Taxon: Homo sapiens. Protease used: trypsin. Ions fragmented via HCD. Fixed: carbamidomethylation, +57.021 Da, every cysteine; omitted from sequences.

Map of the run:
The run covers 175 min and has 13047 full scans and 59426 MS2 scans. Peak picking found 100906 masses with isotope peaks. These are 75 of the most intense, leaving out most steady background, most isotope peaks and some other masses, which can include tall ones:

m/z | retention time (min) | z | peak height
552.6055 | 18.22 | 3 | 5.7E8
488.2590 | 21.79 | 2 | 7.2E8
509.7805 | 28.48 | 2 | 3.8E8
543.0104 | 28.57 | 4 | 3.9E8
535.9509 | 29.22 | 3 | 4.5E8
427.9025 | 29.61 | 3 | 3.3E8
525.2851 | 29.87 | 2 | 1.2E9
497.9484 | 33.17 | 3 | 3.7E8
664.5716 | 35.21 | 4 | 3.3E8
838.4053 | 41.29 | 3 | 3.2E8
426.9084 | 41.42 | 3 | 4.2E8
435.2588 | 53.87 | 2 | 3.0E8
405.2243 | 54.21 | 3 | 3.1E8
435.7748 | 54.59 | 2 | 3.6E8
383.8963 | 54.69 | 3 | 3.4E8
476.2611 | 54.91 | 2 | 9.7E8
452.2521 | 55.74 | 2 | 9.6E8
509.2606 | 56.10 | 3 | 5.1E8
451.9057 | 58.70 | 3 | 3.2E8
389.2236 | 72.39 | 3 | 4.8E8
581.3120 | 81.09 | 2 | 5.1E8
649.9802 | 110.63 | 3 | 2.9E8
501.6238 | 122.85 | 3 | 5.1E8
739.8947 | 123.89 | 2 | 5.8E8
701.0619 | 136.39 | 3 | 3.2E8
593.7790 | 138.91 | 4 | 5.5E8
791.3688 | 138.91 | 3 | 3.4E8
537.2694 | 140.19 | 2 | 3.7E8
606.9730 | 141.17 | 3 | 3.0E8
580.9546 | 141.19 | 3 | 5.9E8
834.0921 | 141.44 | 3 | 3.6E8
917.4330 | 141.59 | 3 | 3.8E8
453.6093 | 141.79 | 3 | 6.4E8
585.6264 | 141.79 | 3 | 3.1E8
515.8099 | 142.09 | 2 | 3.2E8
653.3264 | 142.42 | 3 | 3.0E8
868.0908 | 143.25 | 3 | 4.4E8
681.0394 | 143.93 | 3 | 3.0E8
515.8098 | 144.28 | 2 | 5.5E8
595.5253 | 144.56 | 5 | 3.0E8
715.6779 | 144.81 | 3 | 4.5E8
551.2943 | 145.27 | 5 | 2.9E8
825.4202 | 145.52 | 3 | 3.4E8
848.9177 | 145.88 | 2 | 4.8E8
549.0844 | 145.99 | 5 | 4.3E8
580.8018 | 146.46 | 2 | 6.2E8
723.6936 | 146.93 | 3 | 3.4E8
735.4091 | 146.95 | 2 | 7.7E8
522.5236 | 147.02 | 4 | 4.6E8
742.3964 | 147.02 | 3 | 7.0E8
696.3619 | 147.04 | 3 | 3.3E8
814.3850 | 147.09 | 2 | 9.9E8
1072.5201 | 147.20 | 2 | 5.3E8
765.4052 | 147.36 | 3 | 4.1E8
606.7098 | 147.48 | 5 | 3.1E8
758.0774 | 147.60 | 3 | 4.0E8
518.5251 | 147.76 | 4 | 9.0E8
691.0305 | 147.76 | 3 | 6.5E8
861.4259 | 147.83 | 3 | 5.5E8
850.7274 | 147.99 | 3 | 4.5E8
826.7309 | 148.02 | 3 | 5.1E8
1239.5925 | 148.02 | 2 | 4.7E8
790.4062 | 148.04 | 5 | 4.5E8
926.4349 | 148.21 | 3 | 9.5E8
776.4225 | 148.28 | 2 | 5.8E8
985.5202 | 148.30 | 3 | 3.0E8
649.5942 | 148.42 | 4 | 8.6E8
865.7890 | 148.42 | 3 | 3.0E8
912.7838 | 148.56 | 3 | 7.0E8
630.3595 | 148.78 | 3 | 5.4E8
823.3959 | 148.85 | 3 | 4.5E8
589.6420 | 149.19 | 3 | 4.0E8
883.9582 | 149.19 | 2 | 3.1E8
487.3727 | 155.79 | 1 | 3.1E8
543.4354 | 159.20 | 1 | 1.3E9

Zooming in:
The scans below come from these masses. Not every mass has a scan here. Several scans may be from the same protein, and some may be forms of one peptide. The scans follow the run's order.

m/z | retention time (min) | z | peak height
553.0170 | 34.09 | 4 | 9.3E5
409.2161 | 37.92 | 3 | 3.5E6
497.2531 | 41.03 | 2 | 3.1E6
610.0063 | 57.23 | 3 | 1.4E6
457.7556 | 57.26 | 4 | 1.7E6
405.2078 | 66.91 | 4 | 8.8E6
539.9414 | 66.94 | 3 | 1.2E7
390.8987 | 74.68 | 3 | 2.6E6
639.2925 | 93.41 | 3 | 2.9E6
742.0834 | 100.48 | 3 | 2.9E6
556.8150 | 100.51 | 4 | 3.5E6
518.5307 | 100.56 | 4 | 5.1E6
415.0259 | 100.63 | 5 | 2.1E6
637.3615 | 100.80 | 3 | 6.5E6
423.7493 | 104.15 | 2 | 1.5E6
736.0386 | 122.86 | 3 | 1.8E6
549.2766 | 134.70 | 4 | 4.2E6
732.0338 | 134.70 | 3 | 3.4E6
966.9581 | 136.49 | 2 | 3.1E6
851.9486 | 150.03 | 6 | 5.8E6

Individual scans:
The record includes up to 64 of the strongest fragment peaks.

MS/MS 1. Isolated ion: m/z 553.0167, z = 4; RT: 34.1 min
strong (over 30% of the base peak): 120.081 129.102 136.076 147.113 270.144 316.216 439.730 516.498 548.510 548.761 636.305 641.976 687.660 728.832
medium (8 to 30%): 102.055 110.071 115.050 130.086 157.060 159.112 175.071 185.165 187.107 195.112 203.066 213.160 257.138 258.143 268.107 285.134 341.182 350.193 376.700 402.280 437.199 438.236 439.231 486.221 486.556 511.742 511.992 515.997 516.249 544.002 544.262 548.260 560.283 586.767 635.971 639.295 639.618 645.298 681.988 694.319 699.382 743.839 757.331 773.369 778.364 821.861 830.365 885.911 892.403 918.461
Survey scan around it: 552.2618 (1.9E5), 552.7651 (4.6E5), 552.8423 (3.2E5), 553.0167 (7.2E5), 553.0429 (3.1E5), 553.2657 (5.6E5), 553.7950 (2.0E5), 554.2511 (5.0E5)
Assigned peaks:
  147.113 y1
  438.236 y3
  376.700 y6++
  641.976 y15+++
  687.660 y16+++
  515.997 y16++++
  285.134 b2
  728.832 b11++
  486.221 b11+++
  757.331 b12++
  821.861 b13++
  885.911 b14++
  645.298 b15+++
  129.102 y1-H2O
  130.086 y1-NH3
  258.143 y2-NH3
  257.138 a2
  548.510 precursor-NH3++++
  102.055 E immonium
  110.071 H immonium
  120.081 F immonium
  136.076 Y immonium
  486.556 b11+++ 13C
  516.249 y16++++ 13C
  516.498 y16++++ 13C2
  548.761 precursor-NH3++++ 13C
Assignment: FHCVCRRPEVDGEKYQK picked at isotope +1 (confidence 0.99)

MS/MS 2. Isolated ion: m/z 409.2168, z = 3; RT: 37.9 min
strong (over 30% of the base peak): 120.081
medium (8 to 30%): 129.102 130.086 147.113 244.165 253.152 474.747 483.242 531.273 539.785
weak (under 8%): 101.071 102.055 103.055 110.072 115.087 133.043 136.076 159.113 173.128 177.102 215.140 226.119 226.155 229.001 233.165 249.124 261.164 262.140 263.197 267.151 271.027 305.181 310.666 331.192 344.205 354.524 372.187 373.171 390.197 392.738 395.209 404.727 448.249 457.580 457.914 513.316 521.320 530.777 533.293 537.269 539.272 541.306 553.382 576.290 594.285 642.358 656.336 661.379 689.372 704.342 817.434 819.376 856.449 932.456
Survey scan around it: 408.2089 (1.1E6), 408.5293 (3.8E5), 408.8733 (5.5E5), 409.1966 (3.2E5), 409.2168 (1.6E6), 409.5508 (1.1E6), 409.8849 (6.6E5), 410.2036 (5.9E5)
Assigned peaks:
  147.113 y1
  262.140 y2
  390.197 y3
  537.269 y4
  594.285 y5
  483.242 y8++
  539.785 y9++
  689.372 b6
  129.102 y1-H2O
  130.086 y1-NH3
  372.187 y3-H2O
  373.171 y3-NH3
  704.342 y6-H2O
  530.777 y9-H2O++
  531.273 y9-NH3++
  233.165 a2
  661.379 a6
  101.071 Q immonium
  120.081 F immonium
Assignment: FLRSQGFQDK (confidence 0.99)

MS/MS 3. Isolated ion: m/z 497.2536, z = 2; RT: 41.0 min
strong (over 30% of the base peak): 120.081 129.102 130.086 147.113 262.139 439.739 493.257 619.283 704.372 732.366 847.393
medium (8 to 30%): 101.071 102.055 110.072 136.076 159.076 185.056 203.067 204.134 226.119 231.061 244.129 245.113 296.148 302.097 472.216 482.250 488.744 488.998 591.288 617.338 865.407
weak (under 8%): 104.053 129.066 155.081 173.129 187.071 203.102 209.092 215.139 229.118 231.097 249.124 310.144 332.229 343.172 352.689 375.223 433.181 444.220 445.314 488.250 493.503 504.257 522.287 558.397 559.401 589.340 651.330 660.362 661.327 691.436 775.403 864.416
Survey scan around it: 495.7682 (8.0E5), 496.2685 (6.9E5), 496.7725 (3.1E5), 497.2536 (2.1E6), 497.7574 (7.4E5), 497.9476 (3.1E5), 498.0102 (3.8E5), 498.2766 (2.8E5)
Assigned peaks:
  147.113 y1
  262.139 y2
  375.223 y3
  522.287 y4
  651.330 y5
  439.739 y7++
  187.071 b2
  343.172 b3
  472.216 b4
  619.283 b5
  310.144 b5++
  732.366 b6
  847.393 b7
  129.102 y1-H2O
  130.086 y1-NH3
  244.129 y2-H2O
  245.113 y2-NH3
  159.076 a2
  444.220 a4
  591.288 a5
  704.372 a6
  488.250 precursor-H2O++
  488.744 precursor-NH3++
  229.118 internal ID
  504.257 internal AREF
  102.055 E immonium
  120.081 F immonium
Assignment: DAREFIDK (confidence 0.50); alternatively DAREFLDK (confidence 0.50)
Leucine and isoleucine cannot be told apart here.
Looks chimeric with: DDAMLLKGK [z=2] - y2 204.134, b2 231.061, b3 302.097, y3 332.229, y4 445.314, y5 558.397

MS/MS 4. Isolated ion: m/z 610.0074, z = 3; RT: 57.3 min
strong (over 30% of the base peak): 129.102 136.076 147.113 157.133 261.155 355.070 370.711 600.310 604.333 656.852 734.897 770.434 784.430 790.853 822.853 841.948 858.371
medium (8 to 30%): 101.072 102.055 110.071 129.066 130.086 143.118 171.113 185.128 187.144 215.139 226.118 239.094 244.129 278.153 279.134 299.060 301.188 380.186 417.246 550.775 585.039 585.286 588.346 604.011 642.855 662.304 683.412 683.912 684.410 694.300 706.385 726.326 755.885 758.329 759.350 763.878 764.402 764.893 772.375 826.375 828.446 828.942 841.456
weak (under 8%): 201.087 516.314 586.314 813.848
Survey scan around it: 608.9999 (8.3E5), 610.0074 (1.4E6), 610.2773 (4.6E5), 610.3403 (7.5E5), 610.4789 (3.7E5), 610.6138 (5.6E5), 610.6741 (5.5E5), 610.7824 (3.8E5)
Assigned peaks:
  147.113 y1
  261.155 y2
  417.246 y4
  516.314 y5
  370.711 b6++
  550.775 b10++
  600.310 b11++
  656.852 b12++
  706.385 b13++
  734.897 b14++
  784.430 b15++
  841.456 b16++
  129.102 y1-H2O
  130.086 y1-NH3
  244.129 y2-NH3
  604.333 precursor-NH3+++
  101.072 Q immonium
  102.055 E immonium
Assignment: RQARIDSGSEVIVGVNK (confidence 0.99)

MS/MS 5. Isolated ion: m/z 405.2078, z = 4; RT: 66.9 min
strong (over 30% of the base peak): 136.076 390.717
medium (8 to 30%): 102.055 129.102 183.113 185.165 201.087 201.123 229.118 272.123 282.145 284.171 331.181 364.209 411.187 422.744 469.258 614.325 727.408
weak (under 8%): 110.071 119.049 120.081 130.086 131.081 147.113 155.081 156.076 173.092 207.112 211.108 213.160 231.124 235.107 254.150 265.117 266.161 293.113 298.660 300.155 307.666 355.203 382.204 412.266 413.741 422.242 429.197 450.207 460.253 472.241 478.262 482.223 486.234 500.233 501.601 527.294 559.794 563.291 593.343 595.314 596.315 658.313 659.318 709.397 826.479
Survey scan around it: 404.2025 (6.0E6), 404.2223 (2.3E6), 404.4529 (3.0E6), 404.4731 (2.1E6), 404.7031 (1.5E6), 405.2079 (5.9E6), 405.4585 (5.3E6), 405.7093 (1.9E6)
Assigned peaks:
  147.113 y1
  284.171 y2
  412.266 y3
  527.294 y4
  614.325 y5
  307.666 y5++
  727.408 y6
  364.209 y6++
  826.479 y7
  413.741 y7++
  478.262 y8++
  559.794 y9++
  595.314 y10++
  229.118 b2
  300.155 b3
  429.197 b4
  500.233 b5
  129.102 y1-H2O
  130.086 y1-NH3
  266.161 y2-H2O
  596.315 y5-H2O
  298.660 y5-H2O++
  709.397 y6-H2O
  355.203 y6-H2O++
  469.258 y8-H2O++
  211.108 b2-H2O
  282.145 b3-H2O
  411.187 b4-H2O
  482.223 b5-H2O
  659.318 b12-NH3++
  102.055 a1
  201.123 a2
  472.241 a5
  173.092 internal AE-CO
  185.165 internal VL-CO
  201.087 internal AE
  207.112 internal AY-CO
  213.160 internal VL
  235.107 internal AY
  265.117 internal YE-CO
  272.123 internal AEA
  293.113 internal YE
  110.071 H immonium
  136.076 Y immonium
Assignment: EVAEAYEVLSDKHK (confidence 0.99)

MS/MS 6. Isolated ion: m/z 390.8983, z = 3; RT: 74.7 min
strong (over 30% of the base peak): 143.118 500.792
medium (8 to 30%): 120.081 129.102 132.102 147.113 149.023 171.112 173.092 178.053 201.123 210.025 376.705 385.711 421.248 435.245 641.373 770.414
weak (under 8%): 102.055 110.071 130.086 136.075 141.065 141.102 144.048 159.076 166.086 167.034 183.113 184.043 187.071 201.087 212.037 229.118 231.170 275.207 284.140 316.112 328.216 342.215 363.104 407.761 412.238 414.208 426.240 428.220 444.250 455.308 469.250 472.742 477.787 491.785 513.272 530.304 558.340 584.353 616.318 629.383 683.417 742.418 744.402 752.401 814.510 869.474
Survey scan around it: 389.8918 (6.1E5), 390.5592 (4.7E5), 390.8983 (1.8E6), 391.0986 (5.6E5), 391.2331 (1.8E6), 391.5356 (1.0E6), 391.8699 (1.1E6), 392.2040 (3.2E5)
Assigned peaks:
  147.113 y1
  275.207 y2
  814.510 y7
  407.761 y7++
  500.792 y9++
  171.112 b2
  129.102 y1-H2O
  130.086 y1-NH3
  491.785 y9-H2O++
  143.118 a2
  102.055 E immonium
Assignment: VAGELQAQVKK (confidence 0.50)

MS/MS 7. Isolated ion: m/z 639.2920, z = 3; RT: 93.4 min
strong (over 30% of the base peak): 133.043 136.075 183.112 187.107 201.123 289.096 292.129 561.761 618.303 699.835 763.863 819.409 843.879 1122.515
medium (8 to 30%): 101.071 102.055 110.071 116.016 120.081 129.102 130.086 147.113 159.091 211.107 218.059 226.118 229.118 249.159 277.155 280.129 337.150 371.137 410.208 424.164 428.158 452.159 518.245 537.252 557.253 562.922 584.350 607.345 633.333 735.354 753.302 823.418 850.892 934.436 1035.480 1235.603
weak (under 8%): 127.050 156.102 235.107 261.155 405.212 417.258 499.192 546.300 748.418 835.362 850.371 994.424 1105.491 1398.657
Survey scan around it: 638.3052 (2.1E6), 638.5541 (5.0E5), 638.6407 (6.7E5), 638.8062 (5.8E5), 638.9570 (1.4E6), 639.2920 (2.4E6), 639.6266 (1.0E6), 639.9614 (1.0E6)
Assigned peaks:
  147.113 y1
  261.155 y2
  417.258 y3
  546.300 y4
  633.333 y5
  819.409 y6
  410.208 y6++
  934.436 y7
  1035.480 y8
  518.245 y8++
  1122.515 y9
  561.761 y9++
  1235.603 y10
  618.303 y10++
  1398.657 y11
  699.835 y11++
  735.354 y12++
  763.863 y13++
  843.879 y14++
  562.922 y14+++
  229.118 b2
  129.102 y1-H2O
  130.086 y1-NH3
  1105.491 y9-NH3
  835.362 y14-NH3++
  211.107 b2-H2O
  371.137 b3-H2O
  428.158 b4-H2O
  499.192 b5-H2O
  102.055 a1
  201.123 a2
  218.059 internal CG
  235.107 internal AY
  249.159 internal YL-CO
  277.155 internal YL
  289.096 internal CGA
  292.129 internal GAY
  405.212 internal GAYL
  452.159 internal CGAY
  133.043 C(cam) immonium
  136.075 Y immonium
  159.091 W immonium
Assignment: EVCGAYLSTDWSERNK picked at isotope +1 (confidence 0.99)

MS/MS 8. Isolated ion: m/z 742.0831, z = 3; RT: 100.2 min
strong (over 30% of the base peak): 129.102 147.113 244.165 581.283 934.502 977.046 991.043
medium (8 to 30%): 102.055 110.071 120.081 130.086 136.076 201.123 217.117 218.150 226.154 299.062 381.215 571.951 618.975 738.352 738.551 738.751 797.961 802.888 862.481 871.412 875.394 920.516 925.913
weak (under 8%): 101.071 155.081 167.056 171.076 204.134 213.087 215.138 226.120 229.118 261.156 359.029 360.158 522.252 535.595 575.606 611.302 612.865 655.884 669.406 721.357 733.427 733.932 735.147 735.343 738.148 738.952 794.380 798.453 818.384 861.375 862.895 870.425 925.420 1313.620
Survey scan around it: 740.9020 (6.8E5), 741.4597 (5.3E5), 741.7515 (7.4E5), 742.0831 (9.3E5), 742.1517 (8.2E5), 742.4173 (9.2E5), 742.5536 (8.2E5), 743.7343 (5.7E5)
Assigned peaks:
  147.113 y1
  244.165 y2
  612.865 b11++
  669.406 b12++
  733.427 b13++
  797.961 b14++
  862.481 b15++
  934.502 b17++
  991.043 b18++
  129.102 y1-H2O
  130.086 y1-NH3
  226.154 y2-H2O
  870.425 y8-NH3
  101.071 Q immonium
  102.055 E immonium
  733.932 b13++ 13C
Assignment: SARIARNTQIIIQEESGIPK (confidence 0.90)

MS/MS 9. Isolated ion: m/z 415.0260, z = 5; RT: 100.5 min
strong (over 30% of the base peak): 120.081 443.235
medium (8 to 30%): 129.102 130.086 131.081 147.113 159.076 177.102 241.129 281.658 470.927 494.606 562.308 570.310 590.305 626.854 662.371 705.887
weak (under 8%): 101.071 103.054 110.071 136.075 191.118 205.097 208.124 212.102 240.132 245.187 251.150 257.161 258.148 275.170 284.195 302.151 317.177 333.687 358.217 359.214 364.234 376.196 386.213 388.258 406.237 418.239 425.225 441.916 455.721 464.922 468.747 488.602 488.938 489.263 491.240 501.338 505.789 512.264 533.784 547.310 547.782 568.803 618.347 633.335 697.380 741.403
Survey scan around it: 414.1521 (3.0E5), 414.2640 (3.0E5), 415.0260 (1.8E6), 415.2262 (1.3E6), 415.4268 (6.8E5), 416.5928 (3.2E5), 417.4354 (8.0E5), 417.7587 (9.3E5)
Assigned peaks:
  147.113 y1
  275.170 y2
  388.258 y3
  501.338 y4
  359.214 y6++
  505.789 y8++
  570.310 y9++
  626.854 y10++
  418.239 y10+++
  662.371 y11++
  441.916 y11+++
  705.887 y12++
  470.927 y12+++
  741.403 y13++
  494.606 y13+++
  386.213 b4
  443.235 b5
  590.305 b6
  129.102 y1-H2O
  130.086 y1-NH3
  257.161 y2-H2O
  258.148 y2-NH3
  697.380 y12-NH3++
  241.129 b2-NH3
  425.225 b5-H2O
  358.217 a4
  562.308 a6
  131.081 internal AS-CO
  159.076 internal AS
  177.102 internal GF-CO
  205.097 internal GF
  101.071 Q immonium
  110.071 H immonium
  120.081 F immonium
Assignment: TRAGGFASALERHSELLQK (confidence 0.99)

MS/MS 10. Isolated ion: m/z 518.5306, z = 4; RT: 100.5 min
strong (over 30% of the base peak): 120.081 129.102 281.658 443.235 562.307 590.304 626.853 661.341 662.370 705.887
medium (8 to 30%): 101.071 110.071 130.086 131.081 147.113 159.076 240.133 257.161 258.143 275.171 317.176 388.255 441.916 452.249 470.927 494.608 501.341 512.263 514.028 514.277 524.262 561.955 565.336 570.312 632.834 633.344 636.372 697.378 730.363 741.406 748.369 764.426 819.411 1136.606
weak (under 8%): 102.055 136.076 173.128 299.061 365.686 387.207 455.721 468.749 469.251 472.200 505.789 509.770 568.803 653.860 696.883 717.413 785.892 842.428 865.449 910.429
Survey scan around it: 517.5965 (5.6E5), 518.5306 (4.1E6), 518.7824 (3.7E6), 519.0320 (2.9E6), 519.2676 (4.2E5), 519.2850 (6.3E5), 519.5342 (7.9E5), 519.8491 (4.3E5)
Same neutral mass as scan 9, at another charge and at about the same time. The peaks in common include that scan's y9++, y10++, y11++, y11+++, y12++, y12+++, y13++ and y13+++.
Assigned peaks:
  147.113 y1
  275.171 y2
  388.255 y3
  501.341 y4
  717.413 y6
  505.789 y8++
  570.312 y9++
  626.853 y10++
  662.370 y11++
  441.916 y11+++
  705.887 y12++
  470.927 y12+++
  741.406 y13++
  494.608 y13+++
  443.235 b5
  590.304 b6
  661.341 b7
  748.369 b8
  819.411 b9
  785.892 b15++
  524.262 b15+++
  842.428 b16++
  561.955 b16+++
  129.102 y1-H2O
  130.086 y1-NH3
  257.161 y2-H2O
  258.143 y2-NH3
  653.860 y11-NH3++
  696.883 y12-H2O++
  697.378 y12-NH3++
  730.363 b8-H2O
  365.686 b8-H2O++
  562.307 a6
  633.344 a7
  514.028 precursor-H2O++++
  514.277 precursor-NH3++++
  131.081 internal AS-CO
  159.076 internal AS
  101.071 Q immonium
  102.055 E immonium
  110.071 H immonium
  120.081 F immonium
Assignment: TRAGGFASALERHSELLQK (confidence 0.99)

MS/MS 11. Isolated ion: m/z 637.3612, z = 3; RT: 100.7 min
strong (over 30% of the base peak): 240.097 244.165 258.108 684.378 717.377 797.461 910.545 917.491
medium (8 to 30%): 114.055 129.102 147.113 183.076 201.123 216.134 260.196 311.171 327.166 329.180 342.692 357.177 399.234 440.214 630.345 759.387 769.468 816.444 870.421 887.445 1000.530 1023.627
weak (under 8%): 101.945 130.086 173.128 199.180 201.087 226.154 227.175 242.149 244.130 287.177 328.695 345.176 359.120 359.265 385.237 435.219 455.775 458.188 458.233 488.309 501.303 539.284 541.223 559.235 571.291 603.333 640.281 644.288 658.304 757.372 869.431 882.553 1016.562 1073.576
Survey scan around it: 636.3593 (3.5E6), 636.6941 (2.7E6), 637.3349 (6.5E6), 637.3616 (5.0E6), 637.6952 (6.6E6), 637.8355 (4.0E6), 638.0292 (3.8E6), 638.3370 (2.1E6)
Relative to scan 8, this peptide measures about 314.17 Da lighter. Shared peaks include scan 8's y1 and y2. Moved by the same mass, divided by the ion's charge: that scan's b11++ to 455.775 (b8++ here).
Assigned peaks:
  147.113 y1
  244.165 y2
  501.303 y5
  630.345 y6
  759.387 y7
  887.445 y8
  1000.530 y9
  684.378 b6
  342.692 b6++
  797.461 b7
  399.234 b7++
  910.545 b8
  455.775 b8++
  1023.627 b9
  129.102 y1-H2O
  130.086 y1-NH3
  226.154 y2-H2O
  242.149 y5-H2O++
  869.431 y8-H2O
  870.421 y8-NH3
  435.219 y8-H2O++
  769.468 a7
  882.553 a8
Assignment: IARNTQIIIQEESGIPK (confidence 0.99)

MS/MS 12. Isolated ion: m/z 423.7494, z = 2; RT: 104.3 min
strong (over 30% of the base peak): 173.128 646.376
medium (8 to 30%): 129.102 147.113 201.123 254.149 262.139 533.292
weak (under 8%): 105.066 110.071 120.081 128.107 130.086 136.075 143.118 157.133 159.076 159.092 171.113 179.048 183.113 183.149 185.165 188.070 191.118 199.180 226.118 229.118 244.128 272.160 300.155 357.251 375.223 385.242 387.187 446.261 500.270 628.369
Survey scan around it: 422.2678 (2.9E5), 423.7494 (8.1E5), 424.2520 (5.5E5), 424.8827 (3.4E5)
Assigned peaks:
  147.113 y1
  262.139 y2
  375.223 y3
  446.261 y4
  533.292 y5
  646.376 y6
  201.123 b2
  129.102 y1-H2O
  130.086 y1-NH3
  244.128 y2-H2O
  628.369 y6-H2O
  183.113 b2-H2O
  173.128 a2
  159.076 internal SA
  229.118 internal LD
  254.149 internal LSA-H2O
  272.160 internal LSA
  300.155 internal ALD
  385.242 internal ILSA
  387.187 internal SALD
Assignment: SILSALDK (confidence 0.99)

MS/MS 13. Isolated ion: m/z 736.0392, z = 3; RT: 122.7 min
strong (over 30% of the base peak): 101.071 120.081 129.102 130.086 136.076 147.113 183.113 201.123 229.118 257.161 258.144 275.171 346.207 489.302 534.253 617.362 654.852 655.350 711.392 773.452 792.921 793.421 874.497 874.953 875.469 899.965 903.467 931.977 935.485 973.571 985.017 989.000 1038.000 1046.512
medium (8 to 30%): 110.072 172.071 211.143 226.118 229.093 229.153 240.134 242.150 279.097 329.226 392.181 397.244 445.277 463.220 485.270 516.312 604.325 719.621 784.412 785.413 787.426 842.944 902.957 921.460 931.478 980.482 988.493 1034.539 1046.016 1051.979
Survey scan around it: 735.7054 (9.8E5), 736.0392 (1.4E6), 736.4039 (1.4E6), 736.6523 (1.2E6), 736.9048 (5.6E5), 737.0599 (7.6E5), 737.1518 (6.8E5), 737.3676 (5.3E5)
Assigned peaks:
  147.113 y1
  275.171 y2
  489.302 y4
  604.325 y5
  654.852 y11++
  711.392 y12++
  792.921 y13++
  902.957 y15++
  931.478 y16++
  988.493 y17++
  1046.016 y18++
  229.118 b2
  129.102 y1-H2O
  130.086 y1-NH3
  257.161 y2-H2O
  258.144 y2-NH3
  784.412 y13-NH3++
  201.123 a2
  229.093 internal NGG
  101.071 Q immonium
  120.081 F immonium
  136.076 Y immonium
  655.350 y11++ 13C
  793.421 y13++ 13C
  931.977 y16++ 13C
  989.000 y17++ 13C
  1046.512 y18++ 13C
Assignment: LDNGGYYITTRAQFDTLQK picked at isotope +2 (confidence 0.98)

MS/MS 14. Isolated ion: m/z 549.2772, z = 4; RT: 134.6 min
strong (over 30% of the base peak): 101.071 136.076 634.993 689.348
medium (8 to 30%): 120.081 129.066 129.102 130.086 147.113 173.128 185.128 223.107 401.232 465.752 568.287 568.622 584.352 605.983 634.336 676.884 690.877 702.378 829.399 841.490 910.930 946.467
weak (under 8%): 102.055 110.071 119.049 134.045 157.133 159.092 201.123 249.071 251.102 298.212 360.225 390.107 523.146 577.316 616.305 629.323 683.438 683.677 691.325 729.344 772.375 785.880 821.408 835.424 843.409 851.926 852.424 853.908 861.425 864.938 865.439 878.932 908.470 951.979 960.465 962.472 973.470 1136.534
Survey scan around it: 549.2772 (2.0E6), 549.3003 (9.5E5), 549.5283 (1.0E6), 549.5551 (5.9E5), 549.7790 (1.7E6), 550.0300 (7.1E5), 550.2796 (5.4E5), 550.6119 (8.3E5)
Assigned peaks:
  147.113 y1
  360.225 y3
  401.232 y7++
  465.752 y8++
  616.305 y10++
  851.926 y14++
  568.287 y14+++
  908.470 y15++
  605.983 y15+++
  951.979 y16++
  634.993 y16+++
  689.348 y17+++
  129.066 b2
  129.102 y1-H2O
  130.086 y1-NH3
  843.409 y14-NH3++
  946.467 b9-NH3
  101.071 a2
  173.128 internal SL-CO
  201.123 internal SL
  223.107 internal YS-CO
  251.102 internal YS
  102.055 E immonium
  136.076 Y immonium
  159.092 W immonium
  568.622 y14+++ 13C
  852.424 y14++ 13C
Assignment: GAYSLSIRDWDEIRGDNVK (confidence 0.99)

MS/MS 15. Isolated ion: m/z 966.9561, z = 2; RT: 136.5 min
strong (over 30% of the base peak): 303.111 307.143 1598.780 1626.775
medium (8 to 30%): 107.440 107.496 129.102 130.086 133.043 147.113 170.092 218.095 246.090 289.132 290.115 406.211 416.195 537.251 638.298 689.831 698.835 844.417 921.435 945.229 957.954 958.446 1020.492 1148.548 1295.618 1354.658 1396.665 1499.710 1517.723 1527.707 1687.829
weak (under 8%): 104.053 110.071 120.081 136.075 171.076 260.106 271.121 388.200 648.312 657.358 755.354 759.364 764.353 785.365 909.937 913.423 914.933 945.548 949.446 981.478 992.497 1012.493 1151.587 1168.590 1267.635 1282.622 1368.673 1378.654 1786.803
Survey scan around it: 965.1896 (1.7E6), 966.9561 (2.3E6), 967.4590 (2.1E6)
Assigned peaks:
  147.113 y1
  307.143 y2
  406.211 y3
  537.251 y4
  638.298 y5
  785.365 y6
  913.423 y8
  1012.493 y9
  1168.590 y10
  1354.658 y12
  1517.723 y13
  759.364 y13++
  1687.829 y15
  844.417 y15++
  909.937 y16++
  246.090 b2
  303.111 b3
  416.195 b4
  1020.492 b9
  1148.548 b11
  1295.618 b12
  648.312 b12++
  1396.665 b13
  698.835 b13++
  1527.707 b14
  764.353 b14++
  1626.775 b15
  1786.803 b16
  129.102 y1-H2O
  130.086 y1-NH3
  289.132 y2-H2O
  290.115 y2-NH3
  388.200 y3-H2O
  1499.710 y13-H2O
  1378.654 b13-H2O
  689.831 b13-H2O++
  755.354 b14-H2O++
  218.095 a2
  992.497 a9
  1368.673 a13
  1598.780 a15
  957.954 precursor-H2O++
  958.446 precursor-NH3++
  260.106 internal VC
  104.053 M immonium
  120.081 F immonium
  133.043 C(cam) immonium
  136.075 Y immonium
Assignment: NMGLYGERVGAFTMVCK (confidence 0.99)

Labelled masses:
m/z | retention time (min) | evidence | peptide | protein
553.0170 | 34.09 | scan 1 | FHCVCRRPEVDGEKYQK picked at isotope +1 | MRPS28
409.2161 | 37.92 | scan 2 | FLRSQGFQDK | ICA1
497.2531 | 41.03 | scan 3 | DAREFIDK (I or L uncertain) | MAST3 (or a close relative)
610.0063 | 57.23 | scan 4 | RQARIDSGSEVIVGVNK | MMUT
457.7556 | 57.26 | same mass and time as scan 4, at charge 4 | RQARIDSGSEVIVGVNK | MMUT
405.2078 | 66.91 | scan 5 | EVAEAYEVLSDKHK | DNAJB2
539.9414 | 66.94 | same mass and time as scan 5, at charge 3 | EVAEAYEVLSDKHK | DNAJB2
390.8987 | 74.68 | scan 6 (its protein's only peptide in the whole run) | VAGELQAQVKK (uncertain) | GOLGA8T (or a close relative), if the peptide is right (rests on one peptide)
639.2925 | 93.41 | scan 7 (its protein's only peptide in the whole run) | EVCGAYLSTDWSERNK picked at isotope +1 | TBC1D24 (rests on one peptide)
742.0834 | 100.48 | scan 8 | SARIARNTQIIIQEESGIPK | MMUT
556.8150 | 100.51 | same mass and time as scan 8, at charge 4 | SARIARNTQIIIQEESGIPK | MMUT
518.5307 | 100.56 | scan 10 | TRAGGFASALERHSELLQK | MRPS28
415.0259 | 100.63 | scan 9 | TRAGGFASALERHSELLQK | MRPS28
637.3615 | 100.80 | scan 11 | IARNTQIIIQEESGIPK | MMUT
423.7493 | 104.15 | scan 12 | SILSALDK | ICA1
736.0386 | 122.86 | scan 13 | LDNGGYYITTRAQFDTLQK picked at isotope +2 | YES1
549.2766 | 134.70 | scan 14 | GAYSLSIRDWDEIRGDNVK | YES1
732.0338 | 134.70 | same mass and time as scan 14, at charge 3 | GAYSLSIRDWDEIRGDNVK | YES1
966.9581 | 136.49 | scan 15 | NMGLYGERVGAFTMVCK | GOT2
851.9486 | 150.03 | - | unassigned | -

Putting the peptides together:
- Scans 1, 9 and 10: 2 peptides of Small ribosomal subunit protein bS1m (MRPS28, Q9Y2Q9). These scans cover residues 47-65 and 120-136 of its 187 residues.
- Scans 2 and 12: 2 peptides of Islet cell autoantigen 1 (ICA1, Q05084). These scans cover residues 97-106 and 324-331 of its 483 residues.
- Scans 4, 8 and 11: 3 peptides of Methylmalonyl-CoA mutase, mitochondrial (MMUT, P22033). These scans cover residues 401-420 and 475-491 of its 750 residues.
- Scans 13 and 14: 2 peptides of Tyrosine-protein kinase Yes (YES1, P07947). These scans cover residues 192-210 and 217-235 of its 543 residues.